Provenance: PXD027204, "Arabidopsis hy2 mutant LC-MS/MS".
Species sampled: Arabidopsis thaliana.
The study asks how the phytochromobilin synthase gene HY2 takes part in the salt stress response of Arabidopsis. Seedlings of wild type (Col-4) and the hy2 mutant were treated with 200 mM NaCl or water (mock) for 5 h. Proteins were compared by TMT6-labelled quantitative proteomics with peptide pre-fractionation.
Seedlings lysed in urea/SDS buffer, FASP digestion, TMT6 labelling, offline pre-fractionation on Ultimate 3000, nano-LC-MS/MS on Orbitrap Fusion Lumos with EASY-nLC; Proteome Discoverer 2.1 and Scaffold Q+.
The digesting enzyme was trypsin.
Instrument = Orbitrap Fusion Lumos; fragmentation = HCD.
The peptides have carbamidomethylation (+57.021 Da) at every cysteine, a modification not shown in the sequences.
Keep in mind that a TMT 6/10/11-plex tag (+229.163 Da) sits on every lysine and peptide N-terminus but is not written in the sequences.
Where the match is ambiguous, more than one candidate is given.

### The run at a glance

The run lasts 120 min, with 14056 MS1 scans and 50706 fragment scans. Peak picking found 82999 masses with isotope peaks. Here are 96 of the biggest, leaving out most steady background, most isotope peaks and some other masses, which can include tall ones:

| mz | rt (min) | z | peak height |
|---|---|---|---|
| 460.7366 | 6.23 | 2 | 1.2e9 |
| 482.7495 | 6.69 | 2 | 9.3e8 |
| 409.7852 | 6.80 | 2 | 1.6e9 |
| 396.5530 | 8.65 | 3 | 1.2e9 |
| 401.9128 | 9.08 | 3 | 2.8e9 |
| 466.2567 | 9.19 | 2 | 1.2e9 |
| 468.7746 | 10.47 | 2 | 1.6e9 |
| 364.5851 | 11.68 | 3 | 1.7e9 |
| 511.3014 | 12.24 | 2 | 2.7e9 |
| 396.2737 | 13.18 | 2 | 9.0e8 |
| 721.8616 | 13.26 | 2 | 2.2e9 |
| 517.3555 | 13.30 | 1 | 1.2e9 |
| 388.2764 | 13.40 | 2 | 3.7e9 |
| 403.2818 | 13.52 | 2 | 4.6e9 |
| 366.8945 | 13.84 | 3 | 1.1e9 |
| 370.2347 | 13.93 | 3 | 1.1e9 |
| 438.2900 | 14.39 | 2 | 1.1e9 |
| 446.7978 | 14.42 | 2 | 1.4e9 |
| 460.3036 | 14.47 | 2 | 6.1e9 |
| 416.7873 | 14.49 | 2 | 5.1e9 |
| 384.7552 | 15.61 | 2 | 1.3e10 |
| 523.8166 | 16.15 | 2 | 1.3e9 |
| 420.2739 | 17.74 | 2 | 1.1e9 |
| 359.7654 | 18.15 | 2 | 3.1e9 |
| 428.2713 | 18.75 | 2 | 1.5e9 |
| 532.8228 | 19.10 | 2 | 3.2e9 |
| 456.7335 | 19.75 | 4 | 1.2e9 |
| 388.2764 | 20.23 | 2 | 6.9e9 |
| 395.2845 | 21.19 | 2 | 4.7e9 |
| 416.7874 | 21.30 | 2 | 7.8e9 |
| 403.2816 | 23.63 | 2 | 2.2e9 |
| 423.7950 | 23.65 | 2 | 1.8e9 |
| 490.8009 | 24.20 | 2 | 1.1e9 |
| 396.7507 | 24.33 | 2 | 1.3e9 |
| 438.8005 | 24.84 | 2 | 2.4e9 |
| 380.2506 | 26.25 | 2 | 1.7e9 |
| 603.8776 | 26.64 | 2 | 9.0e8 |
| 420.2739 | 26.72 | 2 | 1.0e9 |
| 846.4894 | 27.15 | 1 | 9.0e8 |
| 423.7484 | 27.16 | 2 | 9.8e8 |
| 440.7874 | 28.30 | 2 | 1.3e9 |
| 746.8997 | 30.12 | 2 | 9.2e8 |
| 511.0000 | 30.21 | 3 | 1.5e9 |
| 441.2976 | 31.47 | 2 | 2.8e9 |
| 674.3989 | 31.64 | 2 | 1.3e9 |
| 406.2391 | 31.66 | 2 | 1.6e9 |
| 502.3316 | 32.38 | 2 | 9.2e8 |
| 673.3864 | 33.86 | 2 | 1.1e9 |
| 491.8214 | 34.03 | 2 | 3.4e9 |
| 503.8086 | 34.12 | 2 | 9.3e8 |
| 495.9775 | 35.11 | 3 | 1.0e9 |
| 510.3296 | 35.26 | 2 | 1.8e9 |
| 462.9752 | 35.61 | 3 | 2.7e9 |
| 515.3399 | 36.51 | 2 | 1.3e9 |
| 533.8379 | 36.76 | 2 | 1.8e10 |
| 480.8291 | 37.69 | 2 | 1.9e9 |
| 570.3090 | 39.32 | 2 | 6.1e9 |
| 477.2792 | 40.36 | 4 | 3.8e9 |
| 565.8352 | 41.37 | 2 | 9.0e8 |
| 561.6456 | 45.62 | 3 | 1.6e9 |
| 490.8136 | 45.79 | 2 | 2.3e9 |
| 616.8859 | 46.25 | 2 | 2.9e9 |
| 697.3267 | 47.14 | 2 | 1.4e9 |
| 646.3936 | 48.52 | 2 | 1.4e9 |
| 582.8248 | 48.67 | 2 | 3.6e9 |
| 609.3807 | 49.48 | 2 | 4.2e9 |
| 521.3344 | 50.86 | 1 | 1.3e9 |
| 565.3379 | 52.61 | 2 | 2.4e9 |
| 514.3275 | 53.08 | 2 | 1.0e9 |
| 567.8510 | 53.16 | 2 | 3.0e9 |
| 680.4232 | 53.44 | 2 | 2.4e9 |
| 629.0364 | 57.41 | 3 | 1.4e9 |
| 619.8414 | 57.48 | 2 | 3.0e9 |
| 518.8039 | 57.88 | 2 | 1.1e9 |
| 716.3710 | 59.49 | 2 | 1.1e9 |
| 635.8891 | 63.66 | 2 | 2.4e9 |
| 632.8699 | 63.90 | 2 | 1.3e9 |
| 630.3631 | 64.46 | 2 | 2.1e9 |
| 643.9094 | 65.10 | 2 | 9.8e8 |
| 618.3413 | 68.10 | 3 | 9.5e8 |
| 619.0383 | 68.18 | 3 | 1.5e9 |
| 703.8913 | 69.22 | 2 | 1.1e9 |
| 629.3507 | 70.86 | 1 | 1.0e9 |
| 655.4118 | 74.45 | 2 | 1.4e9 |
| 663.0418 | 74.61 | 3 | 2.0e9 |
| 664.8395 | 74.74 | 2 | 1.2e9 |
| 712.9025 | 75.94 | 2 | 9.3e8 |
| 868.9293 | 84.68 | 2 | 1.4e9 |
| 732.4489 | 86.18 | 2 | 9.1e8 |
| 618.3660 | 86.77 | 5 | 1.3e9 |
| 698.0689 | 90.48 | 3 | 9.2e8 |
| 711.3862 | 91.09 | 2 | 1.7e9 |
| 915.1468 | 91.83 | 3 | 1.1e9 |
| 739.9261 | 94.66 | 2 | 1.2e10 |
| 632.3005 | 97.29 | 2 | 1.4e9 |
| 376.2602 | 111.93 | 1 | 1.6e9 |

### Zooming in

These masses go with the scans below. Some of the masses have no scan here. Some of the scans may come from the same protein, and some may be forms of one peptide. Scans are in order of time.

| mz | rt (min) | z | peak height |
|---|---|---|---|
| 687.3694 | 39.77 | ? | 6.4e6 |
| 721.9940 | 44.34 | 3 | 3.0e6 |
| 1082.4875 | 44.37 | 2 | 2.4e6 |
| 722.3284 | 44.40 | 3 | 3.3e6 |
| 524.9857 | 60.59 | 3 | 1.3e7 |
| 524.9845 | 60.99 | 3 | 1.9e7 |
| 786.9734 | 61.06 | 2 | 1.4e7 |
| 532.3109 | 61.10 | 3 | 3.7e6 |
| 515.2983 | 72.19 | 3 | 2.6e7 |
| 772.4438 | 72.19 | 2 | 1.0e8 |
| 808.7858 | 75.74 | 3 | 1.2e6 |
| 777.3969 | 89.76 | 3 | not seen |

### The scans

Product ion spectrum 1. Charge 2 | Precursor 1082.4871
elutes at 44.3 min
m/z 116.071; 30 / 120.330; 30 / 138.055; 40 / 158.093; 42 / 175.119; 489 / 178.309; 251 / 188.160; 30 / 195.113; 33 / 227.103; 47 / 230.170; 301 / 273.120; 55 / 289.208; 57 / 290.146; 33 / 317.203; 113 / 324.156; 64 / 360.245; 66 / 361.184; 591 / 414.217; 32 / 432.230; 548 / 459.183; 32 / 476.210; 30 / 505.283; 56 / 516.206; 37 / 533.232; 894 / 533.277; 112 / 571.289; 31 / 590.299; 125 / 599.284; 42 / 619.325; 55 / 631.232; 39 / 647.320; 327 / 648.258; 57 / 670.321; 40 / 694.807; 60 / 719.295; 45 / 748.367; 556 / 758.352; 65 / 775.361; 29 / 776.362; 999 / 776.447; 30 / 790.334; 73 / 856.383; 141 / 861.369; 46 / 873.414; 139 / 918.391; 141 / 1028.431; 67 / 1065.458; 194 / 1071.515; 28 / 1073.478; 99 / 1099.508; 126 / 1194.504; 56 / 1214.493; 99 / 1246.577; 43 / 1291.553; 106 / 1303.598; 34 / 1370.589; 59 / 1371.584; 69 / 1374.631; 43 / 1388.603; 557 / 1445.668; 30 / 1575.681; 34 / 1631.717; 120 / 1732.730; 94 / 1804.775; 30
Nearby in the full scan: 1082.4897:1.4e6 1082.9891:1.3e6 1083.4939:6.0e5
Peptide: SDTGGEPPEFGAAADGDADR - 0.99
Explained peaks:
| m/z | ion |
|---|---|
| 776.362 | b6 |
| 533.232 | y5 |
| 361.184 | y3 |
| 1388.603 | y14 |
| 748.367 | a6 |
| 432.230 | b2 |
| 175.119 | y1 |
| 647.320 | b5 |
| 230.170 | intact tag |
| 1065.458 | y11 |
| 918.391 | y10 |
| 873.414 | b7 |
| 1099.508 | b9 |
| 590.299 | b4 |
| 317.203 | b1 |
| 533.277 | b3 |
| 1291.553 | y13 |
| 1073.478 | p-H2O 2+ |
| 1732.730 | y18 |
| 790.334 | y8 |
| 1371.584 | y14-NH3 |
| 758.352 | b6-H2O |
| 324.156 | internal-EPP |
| 694.807 | y14 2+ |
| 1370.589 | y14-H2O |
| 289.208 | a1 |
| 648.258 | y6 |
| 505.283 | a3 |
| 1194.504 | y12 |
| 273.120 | y2-NH3 |
| 619.325 | a5 |
| 227.103 | internal-EP |
| 861.369 | y9 |
| 719.295 | y7 |
| 1374.631 | b12 |
| 1246.577 | b10 |
| 599.284 | internal-PPEFGA |
| 158.093 | y1-NH3 |
| 631.232 | y6-NH3 |
| 516.206 | y5-NH3 |
| 1303.598 | b11 |
| 290.146 | y2 |
| 195.113 | internal-PP |
| 414.217 | b2-H2O |
| 459.183 | y4-NH3 |
| 476.210 | y4 |
| 1445.668 | b13 |
| 1071.515 | a9 |

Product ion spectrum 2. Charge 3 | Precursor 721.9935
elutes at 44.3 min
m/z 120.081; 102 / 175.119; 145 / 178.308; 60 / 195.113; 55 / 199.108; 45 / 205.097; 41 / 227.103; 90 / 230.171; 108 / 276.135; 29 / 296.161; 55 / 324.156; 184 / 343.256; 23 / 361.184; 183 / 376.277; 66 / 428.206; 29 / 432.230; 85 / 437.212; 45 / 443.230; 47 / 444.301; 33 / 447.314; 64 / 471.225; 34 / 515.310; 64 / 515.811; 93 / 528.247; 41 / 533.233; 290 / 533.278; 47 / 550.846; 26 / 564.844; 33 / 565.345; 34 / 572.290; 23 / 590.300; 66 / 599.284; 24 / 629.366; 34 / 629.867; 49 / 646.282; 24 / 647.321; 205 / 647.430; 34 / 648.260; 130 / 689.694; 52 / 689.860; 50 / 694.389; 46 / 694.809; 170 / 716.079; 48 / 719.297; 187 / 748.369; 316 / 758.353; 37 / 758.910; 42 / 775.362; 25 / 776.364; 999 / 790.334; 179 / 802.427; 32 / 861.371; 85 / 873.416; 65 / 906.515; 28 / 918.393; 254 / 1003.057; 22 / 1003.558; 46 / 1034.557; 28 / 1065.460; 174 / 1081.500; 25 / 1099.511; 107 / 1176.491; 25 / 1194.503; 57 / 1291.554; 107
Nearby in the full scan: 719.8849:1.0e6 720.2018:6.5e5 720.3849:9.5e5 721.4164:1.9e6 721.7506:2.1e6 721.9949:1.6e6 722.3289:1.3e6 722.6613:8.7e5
The same neutral mass as scan 1, at another charge and at about the same time. Shared peaks include scan 1's y7, y8, y9, y10, y11, y12, y13 and y14 2+.
Peptide: SDTGGEPPEFGAAADGDADR - 0.99
Explained peaks:
| m/z | ion |
|---|---|
| 776.364 | b6 |
| 748.369 | a6 |
| 533.233 | y5 |
| 918.393 | y10 |
| 647.321 | b5 |
| 719.297 | y7 |
| 324.156 | internal-EPP |
| 361.184 | y3 |
| 790.334 | y8 |
| 1065.460 | y11 |
| 694.809 | y14 2+ |
| 175.119 | y1 |
| 648.260 | y6 |
| 230.171 | intact tag |
| 1291.554 | y13 |
| 1099.511 | b9 |
| 120.081 | imm F |
| 227.103 | internal-EP |
| 861.371 | y9 |
| 432.230 | b2 |
| 590.300 | b4 |
| 873.416 | b7 |
| 1194.503 | y12 |
| 195.113 | internal-PP |
| 533.278 | b3 |
| 199.108 | internal-EP-CO |
| 528.247 | internal-PPEFG |
| 205.097 | internal-FG |
| 758.353 | b6-H2O |
| 471.225 | internal-PPEF |
| 276.135 | internal-FGA |
| 1081.500 | b9-H2O |
| 1176.491 | y12-H2O |
| 599.284 | internal-PPEFGA |
| 646.282 | y13 2+ |
| 572.290 | b4-H2O |

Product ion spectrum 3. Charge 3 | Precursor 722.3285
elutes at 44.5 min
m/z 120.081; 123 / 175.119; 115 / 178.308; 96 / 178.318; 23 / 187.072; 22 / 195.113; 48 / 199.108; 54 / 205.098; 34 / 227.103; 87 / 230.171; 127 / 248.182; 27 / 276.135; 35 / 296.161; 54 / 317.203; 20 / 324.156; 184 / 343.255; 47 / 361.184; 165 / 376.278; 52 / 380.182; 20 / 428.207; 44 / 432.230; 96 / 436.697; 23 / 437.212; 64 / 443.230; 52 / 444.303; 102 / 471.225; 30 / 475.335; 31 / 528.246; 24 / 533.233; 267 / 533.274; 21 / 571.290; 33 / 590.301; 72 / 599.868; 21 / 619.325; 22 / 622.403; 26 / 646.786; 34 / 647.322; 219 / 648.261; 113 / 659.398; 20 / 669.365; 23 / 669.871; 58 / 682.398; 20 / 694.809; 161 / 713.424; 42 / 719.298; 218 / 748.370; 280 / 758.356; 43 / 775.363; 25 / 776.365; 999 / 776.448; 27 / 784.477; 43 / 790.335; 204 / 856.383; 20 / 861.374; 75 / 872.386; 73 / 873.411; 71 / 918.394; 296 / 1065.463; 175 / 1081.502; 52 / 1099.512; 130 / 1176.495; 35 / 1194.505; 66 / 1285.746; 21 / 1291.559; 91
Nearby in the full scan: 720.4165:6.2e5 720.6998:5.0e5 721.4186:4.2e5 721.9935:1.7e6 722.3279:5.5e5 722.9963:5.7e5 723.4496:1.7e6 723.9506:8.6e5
Peptide: SDTGGEPPEFGAAADGDADR isolated at M+1 - 0.99
Explained peaks:
| m/z | ion |
|---|---|
| 776.365 | b6 |
| 918.394 | y10 |
| 748.370 | a6 |
| 533.233 | y5 |
| 647.322 | b5 |
| 719.298 | y7 |
| 790.335 | y8 |
| 324.156 | internal-EPP |
| 1065.463 | y11 |
| 361.184 | y3 |
| 694.809 | y14 2+ |
| 1099.512 | b9 |
| 230.171 | intact tag |
| 120.081 | imm F |
| 175.119 | y1 |
| 648.261 | y6 |
| 432.230 | b2 |
| 1291.559 | y13 |
| 227.103 | internal-EP |
| 861.374 | y9 |
| 590.301 | b4 |
| 873.411 | b7 |
| 1194.505 | y12 |
| 199.108 | internal-EP-CO |
| 1081.502 | b9-H2O |
| 195.113 | internal-PP |
| 758.356 | b6-H2O |
| 276.135 | internal-FGA |
| 1176.495 | y12-H2O |
| 205.098 | internal-FG |
| 471.225 | internal-PPEF |
| 528.246 | internal-PPEFG |
| 187.072 | internal-GE |
| 619.325 | a5 |
| 533.274 | b3 |
| 317.203 | b1 |

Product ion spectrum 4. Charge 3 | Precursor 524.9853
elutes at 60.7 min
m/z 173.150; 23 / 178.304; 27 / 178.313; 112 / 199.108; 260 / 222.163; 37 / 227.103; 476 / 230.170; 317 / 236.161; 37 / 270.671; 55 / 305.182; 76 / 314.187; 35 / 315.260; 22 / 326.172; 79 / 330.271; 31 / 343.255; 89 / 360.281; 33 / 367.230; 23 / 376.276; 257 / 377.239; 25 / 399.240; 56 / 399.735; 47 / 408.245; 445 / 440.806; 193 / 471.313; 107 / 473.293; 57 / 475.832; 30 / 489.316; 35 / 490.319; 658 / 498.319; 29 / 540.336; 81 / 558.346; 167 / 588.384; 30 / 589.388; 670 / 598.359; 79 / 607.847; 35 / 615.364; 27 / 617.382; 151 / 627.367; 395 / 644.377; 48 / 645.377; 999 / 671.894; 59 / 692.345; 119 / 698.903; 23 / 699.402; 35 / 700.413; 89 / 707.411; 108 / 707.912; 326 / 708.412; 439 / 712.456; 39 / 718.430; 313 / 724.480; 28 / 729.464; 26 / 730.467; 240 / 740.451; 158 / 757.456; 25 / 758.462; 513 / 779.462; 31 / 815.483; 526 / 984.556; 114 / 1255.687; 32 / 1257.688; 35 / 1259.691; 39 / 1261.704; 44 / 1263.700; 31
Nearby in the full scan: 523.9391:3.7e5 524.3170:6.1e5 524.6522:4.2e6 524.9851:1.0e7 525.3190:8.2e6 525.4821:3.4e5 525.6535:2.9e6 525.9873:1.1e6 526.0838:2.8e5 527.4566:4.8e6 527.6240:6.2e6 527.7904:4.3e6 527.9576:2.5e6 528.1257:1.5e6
Peptide: LQSSIPEVNK - 0.50; alternatively LQSSLPEVNK - 0.50
Mass alone cannot separate the I and L versions.
Explained peaks for the first candidate:
| m/z | ion |
|---|---|
| 645.377 | b4 |
| 589.388 | y3 |
| 490.319 | y2 |
| 815.483 | y5 |
| 758.462 | b5 |
| 227.103 | internal-PE |
| 408.245 | y5 2+ |
| 627.367 | b4-H2O |
| 230.170 | intact tag |
| 718.430 | y4 |
| 199.108 | internal-PE-CO |
| 376.276 | y1 |
| 730.467 | a5 |
| 558.346 | b3 |
| 740.451 | b5-H2O |
| 617.382 | a4 |
| 984.556 | b7 |
| 471.313 | b2 |
| 700.413 | y4-H2O |
| 343.255 | b1 |
| 540.336 | b3-H2O |
| 326.172 | internal-PEV |
| 473.293 | y2-NH3 |
| 399.240 | y5-H2O 2+ |
| 399.735 | y5-NH3 2+ |
| 315.260 | a1 |

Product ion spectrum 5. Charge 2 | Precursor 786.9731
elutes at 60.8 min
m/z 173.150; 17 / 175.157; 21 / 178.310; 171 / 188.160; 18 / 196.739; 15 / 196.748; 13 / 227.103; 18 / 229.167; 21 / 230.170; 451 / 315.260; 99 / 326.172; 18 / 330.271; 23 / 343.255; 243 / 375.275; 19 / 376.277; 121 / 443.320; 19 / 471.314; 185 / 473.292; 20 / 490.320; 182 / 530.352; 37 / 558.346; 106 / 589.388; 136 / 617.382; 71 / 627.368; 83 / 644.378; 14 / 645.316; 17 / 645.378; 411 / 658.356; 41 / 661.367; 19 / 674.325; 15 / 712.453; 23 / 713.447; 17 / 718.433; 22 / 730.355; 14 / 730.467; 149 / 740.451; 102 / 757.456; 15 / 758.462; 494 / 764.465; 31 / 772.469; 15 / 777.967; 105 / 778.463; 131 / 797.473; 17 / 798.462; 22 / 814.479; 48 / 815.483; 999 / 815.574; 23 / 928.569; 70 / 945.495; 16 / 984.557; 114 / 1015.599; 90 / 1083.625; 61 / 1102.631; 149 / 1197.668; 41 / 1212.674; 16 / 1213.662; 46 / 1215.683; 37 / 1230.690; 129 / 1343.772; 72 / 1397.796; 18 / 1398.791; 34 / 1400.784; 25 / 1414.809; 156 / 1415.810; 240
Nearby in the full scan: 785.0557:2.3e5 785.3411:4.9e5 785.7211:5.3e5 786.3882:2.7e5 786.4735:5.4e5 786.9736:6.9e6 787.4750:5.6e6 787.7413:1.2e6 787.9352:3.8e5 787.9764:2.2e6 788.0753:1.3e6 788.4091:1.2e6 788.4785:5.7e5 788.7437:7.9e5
Peptide: LQSSIPEVNK - 0.50; alternatively LQSSLPEVNK - 0.50
Mass alone cannot separate the I and L versions.
Explained peaks for the first candidate:
| m/z | ion |
|---|---|
| 815.483 | y5 |
| 758.462 | b5 |
| 230.170 | intact tag |
| 645.378 | b4 |
| 343.255 | b1 |
| 471.314 | b2 |
| 490.320 | y2 |
| 730.467 | a5 |
| 1102.631 | y8 |
| 589.388 | y3 |
| 778.463 | p-NH3 2+ |
| 1230.690 | y9 |
| 376.277 | y1 |
| 984.557 | b7 |
| 558.346 | b3 |
| 777.967 | p-H2O 2+ |
| 740.451 | b5-H2O |
| 315.260 | a1 |
| 1015.599 | y7 |
| 627.368 | b4-H2O |
| 617.382 | a4 |
| 928.569 | y6 |
| 1083.625 | b8 |
| 1213.662 | y9-NH3 |
| 1197.668 | b9 |
| 530.352 | a3 |
| 798.462 | y5-NH3 |
| 718.433 | y4 |
| 473.292 | y2-NH3 |
| 443.320 | a2 |
| 227.103 | internal-PE |
| 326.172 | internal-PEV |
| 797.473 | y5-H2O |
| 1212.674 | y9-H2O |

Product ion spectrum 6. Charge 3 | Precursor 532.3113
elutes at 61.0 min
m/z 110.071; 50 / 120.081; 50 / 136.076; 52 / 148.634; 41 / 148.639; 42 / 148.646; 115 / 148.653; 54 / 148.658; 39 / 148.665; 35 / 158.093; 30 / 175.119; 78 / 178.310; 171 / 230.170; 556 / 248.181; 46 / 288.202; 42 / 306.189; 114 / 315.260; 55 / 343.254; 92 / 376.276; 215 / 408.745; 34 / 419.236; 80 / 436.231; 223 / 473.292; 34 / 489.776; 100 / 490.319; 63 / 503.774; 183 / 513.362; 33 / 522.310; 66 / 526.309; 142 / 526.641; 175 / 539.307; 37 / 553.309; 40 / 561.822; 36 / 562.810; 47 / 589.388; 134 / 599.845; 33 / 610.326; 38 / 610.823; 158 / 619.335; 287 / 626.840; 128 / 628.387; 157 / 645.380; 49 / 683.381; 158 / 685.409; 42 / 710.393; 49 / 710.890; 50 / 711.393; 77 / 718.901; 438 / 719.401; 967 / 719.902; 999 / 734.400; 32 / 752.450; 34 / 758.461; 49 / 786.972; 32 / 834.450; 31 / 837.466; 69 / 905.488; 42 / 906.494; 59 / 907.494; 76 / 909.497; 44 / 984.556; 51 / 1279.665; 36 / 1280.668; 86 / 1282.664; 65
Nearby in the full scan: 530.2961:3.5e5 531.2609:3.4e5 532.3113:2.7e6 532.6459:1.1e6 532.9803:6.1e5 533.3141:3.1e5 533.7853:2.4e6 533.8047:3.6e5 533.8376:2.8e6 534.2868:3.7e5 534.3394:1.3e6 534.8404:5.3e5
Peptide: LQSSIPEVNK, carrying a sodium ion in place of a proton (+21.982 Da) at an undetermined site - 0.45; alternatively LQSSLPEVNK, carrying a sodium ion in place of a proton (+21.982 Da) at an undetermined site - 0.45
Mass alone cannot separate the I and L versions.
Explained peaks for the first candidate:
| m/z | ion |
|---|---|
| 230.170 | intact tag |
| 376.276 | y1 |
| 526.641 | p-NH3 3+ |
| 526.309 | p-H2O 3+ |
| 589.388 | y3 |
| 626.840 | y9 2+ |
| 343.254 | b1 |
| 419.236 | y5 2+ |
| 837.466 | y5 |
| 490.319 | y2 |
| 315.260 | a1 |
| 645.380 | b4 |
| 758.461 | b5 |
| 562.810 | y8 2+ |
| 473.292 | y2-NH3 |

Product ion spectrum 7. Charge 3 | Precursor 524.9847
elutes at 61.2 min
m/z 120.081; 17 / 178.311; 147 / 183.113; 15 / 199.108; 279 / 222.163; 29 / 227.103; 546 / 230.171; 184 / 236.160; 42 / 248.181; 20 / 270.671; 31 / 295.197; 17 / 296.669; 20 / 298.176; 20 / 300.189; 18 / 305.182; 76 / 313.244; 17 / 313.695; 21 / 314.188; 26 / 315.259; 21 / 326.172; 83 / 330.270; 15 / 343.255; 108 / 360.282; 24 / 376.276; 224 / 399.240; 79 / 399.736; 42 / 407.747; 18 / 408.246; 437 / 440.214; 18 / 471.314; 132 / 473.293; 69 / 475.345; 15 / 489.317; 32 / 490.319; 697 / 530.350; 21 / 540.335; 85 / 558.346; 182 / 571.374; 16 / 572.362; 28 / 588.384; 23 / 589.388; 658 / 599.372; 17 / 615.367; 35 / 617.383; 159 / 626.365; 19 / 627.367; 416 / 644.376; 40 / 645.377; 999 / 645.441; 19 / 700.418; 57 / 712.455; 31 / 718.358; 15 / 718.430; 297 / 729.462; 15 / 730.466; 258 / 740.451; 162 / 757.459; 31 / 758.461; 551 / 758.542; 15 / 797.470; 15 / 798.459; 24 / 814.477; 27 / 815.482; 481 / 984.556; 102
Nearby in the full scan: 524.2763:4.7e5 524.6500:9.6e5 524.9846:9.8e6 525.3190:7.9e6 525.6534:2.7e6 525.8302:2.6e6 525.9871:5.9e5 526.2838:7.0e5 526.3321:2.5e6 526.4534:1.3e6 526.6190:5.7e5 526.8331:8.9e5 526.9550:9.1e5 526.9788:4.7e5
Peptide: LQSSIPEVNK - 0.50; alternatively LQSSLPEVNK - 0.50
Mass alone cannot separate the I and L versions.
Explained peaks for the first candidate:
| m/z | ion |
|---|---|
| 645.377 | b4 |
| 490.319 | y2 |
| 589.388 | y3 |
| 758.461 | b5 |
| 227.103 | internal-PE |
| 815.482 | y5 |
| 408.246 | y5 2+ |
| 627.367 | b4-H2O |
| 718.430 | y4 |
| 199.108 | internal-PE-CO |
| 730.466 | a5 |
| 376.276 | y1 |
| 230.171 | intact tag |
| 558.346 | b3 |
| 740.451 | b5-H2O |
| 617.383 | a4 |
| 471.314 | b2 |
| 343.255 | b1 |
| 984.556 | b7 |
| 540.335 | b3-H2O |
| 326.172 | internal-PEV |
| 399.240 | y5-H2O 2+ |
| 473.293 | y2-NH3 |
| 700.418 | y4-H2O |
| 399.736 | y5-NH3 2+ |
| 572.362 | y3-NH3 |
| 798.459 | y5-NH3 |
| 315.259 | a1 |
| 530.350 | a3 |
| 298.176 | internal-SIP |
| 440.214 | internal-PEVN |
| 295.197 | y3 2+ |
| 571.374 | y3-H2O |
| 797.470 | y5-H2O |

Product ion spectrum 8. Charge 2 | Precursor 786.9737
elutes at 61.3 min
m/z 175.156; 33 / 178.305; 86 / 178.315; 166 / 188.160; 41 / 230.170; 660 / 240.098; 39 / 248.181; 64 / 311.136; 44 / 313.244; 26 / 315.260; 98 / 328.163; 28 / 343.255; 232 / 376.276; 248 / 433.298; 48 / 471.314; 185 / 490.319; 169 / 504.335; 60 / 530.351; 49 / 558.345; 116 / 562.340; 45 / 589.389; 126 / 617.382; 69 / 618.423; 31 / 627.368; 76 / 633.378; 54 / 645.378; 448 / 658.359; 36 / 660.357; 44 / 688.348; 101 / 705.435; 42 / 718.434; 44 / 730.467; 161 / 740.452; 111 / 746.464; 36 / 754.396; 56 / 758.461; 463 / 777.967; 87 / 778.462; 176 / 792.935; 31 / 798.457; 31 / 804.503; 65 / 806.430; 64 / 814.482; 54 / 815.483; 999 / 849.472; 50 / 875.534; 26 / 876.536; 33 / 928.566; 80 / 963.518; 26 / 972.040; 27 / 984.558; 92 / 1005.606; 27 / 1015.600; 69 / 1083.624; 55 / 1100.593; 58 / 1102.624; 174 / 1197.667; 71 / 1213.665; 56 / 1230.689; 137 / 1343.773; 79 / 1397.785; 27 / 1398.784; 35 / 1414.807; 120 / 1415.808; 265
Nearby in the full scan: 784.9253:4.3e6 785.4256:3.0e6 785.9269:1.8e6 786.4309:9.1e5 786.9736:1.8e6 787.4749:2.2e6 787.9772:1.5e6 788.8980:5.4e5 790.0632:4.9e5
Peptide: LQSSIPEVNK - 0.50; alternatively LQSSLPEVNK - 0.50
Mass alone cannot separate the I and L versions.
Explained peaks for the first candidate:
| m/z | ion |
|---|---|
| 815.483 | y5 |
| 230.170 | intact tag |
| 758.461 | b5 |
| 645.378 | b4 |
| 376.276 | y1 |
| 343.255 | b1 |
| 471.314 | b2 |
| 778.462 | p-NH3 2+ |
| 1102.624 | y8 |
| 490.319 | y2 |
| 730.467 | a5 |
| 1230.689 | y9 |
| 589.389 | y3 |
| 558.345 | b3 |
| 740.452 | b5-H2O |
| 315.260 | a1 |
| 984.558 | b7 |
| 777.967 | p-H2O 2+ |
| 928.566 | y6 |
| 627.368 | b4-H2O |
| 1197.667 | b9 |
| 617.382 | a4 |
| 1015.600 | y7 |
| 1213.665 | y9-NH3 |
| 1083.624 | b8 |
| 530.351 | a3 |
| 718.434 | y4 |
| 798.457 | y5-NH3 |

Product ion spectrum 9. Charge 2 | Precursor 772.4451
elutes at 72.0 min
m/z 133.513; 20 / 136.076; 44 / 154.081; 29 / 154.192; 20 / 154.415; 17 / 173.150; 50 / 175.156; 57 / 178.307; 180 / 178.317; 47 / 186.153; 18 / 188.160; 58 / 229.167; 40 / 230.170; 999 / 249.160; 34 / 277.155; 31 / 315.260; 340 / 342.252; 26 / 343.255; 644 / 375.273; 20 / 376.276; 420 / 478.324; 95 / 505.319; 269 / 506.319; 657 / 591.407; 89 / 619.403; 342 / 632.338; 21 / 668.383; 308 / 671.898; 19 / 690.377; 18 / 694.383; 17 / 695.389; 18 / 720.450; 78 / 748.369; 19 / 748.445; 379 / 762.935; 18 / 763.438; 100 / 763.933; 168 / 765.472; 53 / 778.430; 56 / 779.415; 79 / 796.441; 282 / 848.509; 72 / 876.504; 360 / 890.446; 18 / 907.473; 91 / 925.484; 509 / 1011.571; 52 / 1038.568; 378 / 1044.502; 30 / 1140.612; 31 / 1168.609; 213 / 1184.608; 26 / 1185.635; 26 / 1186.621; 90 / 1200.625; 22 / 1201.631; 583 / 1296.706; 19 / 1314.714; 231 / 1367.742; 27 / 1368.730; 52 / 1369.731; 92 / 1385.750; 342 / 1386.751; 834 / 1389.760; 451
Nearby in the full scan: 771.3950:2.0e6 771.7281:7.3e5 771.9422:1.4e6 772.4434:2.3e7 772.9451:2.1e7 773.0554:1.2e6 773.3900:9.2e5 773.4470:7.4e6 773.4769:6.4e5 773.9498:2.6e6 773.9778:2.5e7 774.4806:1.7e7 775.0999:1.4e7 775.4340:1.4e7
Peptide: LYIEQYEK - 0.99
Explained peaks:
| m/z | ion |
|---|---|
| 230.170 | intact tag |
| 506.319 | b2 |
| 343.255 | b1 |
| 1201.631 | y7 |
| 925.484 | y5 |
| 376.276 | y1 |
| 748.445 | b4 |
| 1038.568 | y6 |
| 876.504 | b5 |
| 619.403 | b3 |
| 315.260 | a1 |
| 668.383 | y3 |
| 796.441 | y4 |
| 505.319 | y2 |
| 1168.609 | b7 |
| 763.933 | p-NH3 2+ |
| 763.438 | p-H2O 2+ |
| 478.324 | a2 |
| 907.473 | y5-H2O |
| 591.407 | a3 |
| 779.415 | y4-NH3 |
| 720.450 | a4 |
| 848.509 | a5 |
| 778.430 | y4-H2O |
| 136.076 | imm Y |
| 249.160 | internal-YI-CO |
| 277.155 | internal-YI |
| 1140.612 | a7 |
| 1184.608 | y7-NH3 |

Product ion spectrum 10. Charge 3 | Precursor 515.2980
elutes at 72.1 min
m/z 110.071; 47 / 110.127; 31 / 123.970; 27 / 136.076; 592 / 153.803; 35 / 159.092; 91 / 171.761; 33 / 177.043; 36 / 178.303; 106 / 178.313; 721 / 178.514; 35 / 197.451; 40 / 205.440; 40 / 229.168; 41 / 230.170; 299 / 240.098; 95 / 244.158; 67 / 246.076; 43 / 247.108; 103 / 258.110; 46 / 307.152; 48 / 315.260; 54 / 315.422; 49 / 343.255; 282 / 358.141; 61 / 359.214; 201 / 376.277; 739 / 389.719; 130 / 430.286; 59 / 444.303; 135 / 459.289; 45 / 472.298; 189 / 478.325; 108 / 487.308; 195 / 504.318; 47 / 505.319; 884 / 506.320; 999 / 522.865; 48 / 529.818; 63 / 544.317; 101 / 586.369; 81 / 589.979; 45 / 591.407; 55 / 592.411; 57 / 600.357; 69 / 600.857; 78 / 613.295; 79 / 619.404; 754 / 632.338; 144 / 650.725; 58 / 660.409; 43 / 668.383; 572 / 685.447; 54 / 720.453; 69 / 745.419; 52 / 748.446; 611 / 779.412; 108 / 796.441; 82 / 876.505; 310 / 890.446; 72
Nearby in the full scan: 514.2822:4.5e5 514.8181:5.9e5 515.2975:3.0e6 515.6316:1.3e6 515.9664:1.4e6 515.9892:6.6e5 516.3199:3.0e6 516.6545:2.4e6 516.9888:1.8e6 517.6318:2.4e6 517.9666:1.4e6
The same neutral mass as scan 9, at another charge and at about the same time. Recurring here: scan 9's b2, b3, b4, b5, y1, y2, y3 and y4.
Peptide: LYIEQYEK - 0.99
Explained peaks:
| m/z | ion |
|---|---|
| 506.320 | b2 |
| 505.319 | y2 |
| 619.404 | b3 |
| 376.277 | y1 |
| 748.446 | b4 |
| 136.076 | imm Y |
| 668.383 | y3 |
| 876.505 | b5 |
| 230.170 | intact tag |
| 343.255 | b1 |
| 487.308 | y2-H2O |
| 389.719 | y4-H2O 2+ |
| 779.412 | y4-NH3 |
| 478.325 | a2 |
| 240.098 | internal-EQ-H2O |
| 796.441 | y4 |
| 720.453 | a4 |
| 244.158 | y2-H2O 2+ |
| 591.407 | a3 |
| 315.260 | a1 |
| 258.110 | internal-EQ |

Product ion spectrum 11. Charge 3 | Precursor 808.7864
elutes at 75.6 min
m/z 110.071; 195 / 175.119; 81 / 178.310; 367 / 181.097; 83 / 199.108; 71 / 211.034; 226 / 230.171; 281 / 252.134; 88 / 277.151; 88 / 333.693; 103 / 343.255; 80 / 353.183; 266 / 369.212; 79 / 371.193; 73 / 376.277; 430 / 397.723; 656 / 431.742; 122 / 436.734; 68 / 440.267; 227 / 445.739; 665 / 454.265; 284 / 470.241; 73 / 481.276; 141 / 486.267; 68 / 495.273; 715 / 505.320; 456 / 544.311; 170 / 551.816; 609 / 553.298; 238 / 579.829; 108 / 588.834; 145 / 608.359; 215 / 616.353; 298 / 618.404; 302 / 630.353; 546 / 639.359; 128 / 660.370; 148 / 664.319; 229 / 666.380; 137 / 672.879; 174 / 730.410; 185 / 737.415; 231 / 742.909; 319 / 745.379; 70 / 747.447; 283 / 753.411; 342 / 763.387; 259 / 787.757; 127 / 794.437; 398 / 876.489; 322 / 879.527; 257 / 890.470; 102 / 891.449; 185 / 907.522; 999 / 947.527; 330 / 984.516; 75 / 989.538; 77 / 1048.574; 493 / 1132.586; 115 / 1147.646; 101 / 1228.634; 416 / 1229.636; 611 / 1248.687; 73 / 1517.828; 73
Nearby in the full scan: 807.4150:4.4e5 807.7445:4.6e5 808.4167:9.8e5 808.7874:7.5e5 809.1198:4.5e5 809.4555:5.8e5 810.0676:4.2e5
Peptide: GEHLAGLPTATVTAEEIEK - 0.99
Explained peaks:
| m/z | ion |
|---|---|
| 907.522 | b7 |
| 397.723 | b6 2+ |
| 630.353 | b11-H2O 2+ |
| 1048.574 | y7 |
| 505.320 | y2 |
| 376.277 | y1 |
| 794.437 | b6 |
| 947.527 | y6 |
| 876.489 | y5 |
| 618.404 | y3 |
| 454.265 | b7 2+ |
| 747.447 | y4 |
| 230.171 | intact tag |
| 879.527 | a7 |
| 553.298 | b3 |
| 737.415 | b5 |
| 110.071 | imm H |
| 544.311 | b9-H2O 2+ |
| 660.370 | y10 2+ |
| 588.834 | b10 2+ |
| 666.380 | b4 |
| 639.359 | b11 2+ |
| 579.829 | b10-H2O 2+ |
| 333.693 | b4 2+ |
| 1147.646 | y8 |
| 277.151 | b3 2+ |
| 181.097 | internal-PT-H2O |
| 369.212 | b5 2+ |
| 1517.828 | y12 |
| 1248.687 | y9 |
| 371.193 | internal-PTAT |
| 199.108 | internal-PT |

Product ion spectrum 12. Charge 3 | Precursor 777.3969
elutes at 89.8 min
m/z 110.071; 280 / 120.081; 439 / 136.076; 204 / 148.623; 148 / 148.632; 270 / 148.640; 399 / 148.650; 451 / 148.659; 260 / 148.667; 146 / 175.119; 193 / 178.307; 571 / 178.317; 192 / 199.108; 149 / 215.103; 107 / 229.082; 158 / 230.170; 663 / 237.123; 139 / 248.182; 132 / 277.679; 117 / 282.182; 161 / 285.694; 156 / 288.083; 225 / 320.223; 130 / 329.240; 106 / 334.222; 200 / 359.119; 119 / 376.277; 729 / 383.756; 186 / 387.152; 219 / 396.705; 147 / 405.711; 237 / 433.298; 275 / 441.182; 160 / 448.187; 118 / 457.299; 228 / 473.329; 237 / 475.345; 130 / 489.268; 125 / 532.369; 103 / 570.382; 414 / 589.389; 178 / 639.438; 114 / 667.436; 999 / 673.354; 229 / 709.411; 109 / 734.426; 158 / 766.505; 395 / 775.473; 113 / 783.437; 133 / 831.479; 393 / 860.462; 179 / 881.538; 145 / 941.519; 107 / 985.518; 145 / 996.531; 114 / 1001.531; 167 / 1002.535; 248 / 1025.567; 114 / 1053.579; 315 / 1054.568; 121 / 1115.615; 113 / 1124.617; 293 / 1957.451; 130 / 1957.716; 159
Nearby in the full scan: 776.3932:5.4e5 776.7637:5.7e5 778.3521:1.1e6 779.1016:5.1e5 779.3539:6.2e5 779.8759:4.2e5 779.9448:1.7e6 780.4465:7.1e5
Peptide: no reliable match

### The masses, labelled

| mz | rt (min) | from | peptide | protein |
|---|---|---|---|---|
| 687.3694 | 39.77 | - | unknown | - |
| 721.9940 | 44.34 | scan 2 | SDTGGEPPEFGAAADGDADR | phosphoglucomutase (alpha-D-glucose-1,6-bisphosphate-dependent) (A0A7G2DSK9) |
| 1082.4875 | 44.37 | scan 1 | SDTGGEPPEFGAAADGDADR | phosphoglucomutase (alpha-D-glucose-1,6-bisphosphate-dependent) (A0A7G2DSK9) |
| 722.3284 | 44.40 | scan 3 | SDTGGEPPEFGAAADGDADR isolated at M+1 | phosphoglucomutase (alpha-D-glucose-1,6-bisphosphate-dependent) (A0A7G2DSK9) |
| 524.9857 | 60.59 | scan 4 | LQSSIPEVNK (I or L uncertain) | phosphoglucomutase (alpha-D-glucose-1,6-bisphosphate-dependent) (A0A7G2DSK9) (or a close relative) |
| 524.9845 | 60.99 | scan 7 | LQSSIPEVNK (I or L uncertain) | phosphoglucomutase (alpha-D-glucose-1,6-bisphosphate-dependent) (A0A7G2DSK9) (or a close relative) |
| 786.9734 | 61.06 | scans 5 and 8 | LQSSIPEVNK (I or L uncertain) | phosphoglucomutase (alpha-D-glucose-1,6-bisphosphate-dependent) (A0A7G2DSK9) (or a close relative) |
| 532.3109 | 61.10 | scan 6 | LQSSIPEVNK, carrying a sodium ion in place of a proton (+21.982 Da) at an undetermined site (I or L uncertain) | phosphoglucomutase (alpha-D-glucose-1,6-bisphosphate-dependent) (A0A7G2DSK9) (or a close relative) |
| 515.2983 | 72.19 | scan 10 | LYIEQYEK | phosphoglucomutase (alpha-D-glucose-1,6-bisphosphate-dependent) (A0A7G2DSK9) (or a close relative) |
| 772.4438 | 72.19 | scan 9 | LYIEQYEK | phosphoglucomutase (alpha-D-glucose-1,6-bisphosphate-dependent) (A0A7G2DSK9) (or a close relative) |
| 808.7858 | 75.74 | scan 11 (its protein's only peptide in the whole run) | GEHLAGLPTATVTAEEIEK | UGT71B7 (rests on one peptide) |
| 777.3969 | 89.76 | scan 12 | unknown | - |

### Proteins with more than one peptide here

- Scans 1, 2, 3, 4, 5, 6, 7, 8, 9 and 10: 3 peptides of phosphoglucomutase (alpha-D-glucose-1,6-bisphosphate-dependent) (AT9943_LOCUS2029, A0A7G2DSK9). These scans cover residues 1135-1154, 1318-1327 and 1387-1394 of its 1433 residues. 2 of the peptides could also come from a close relative.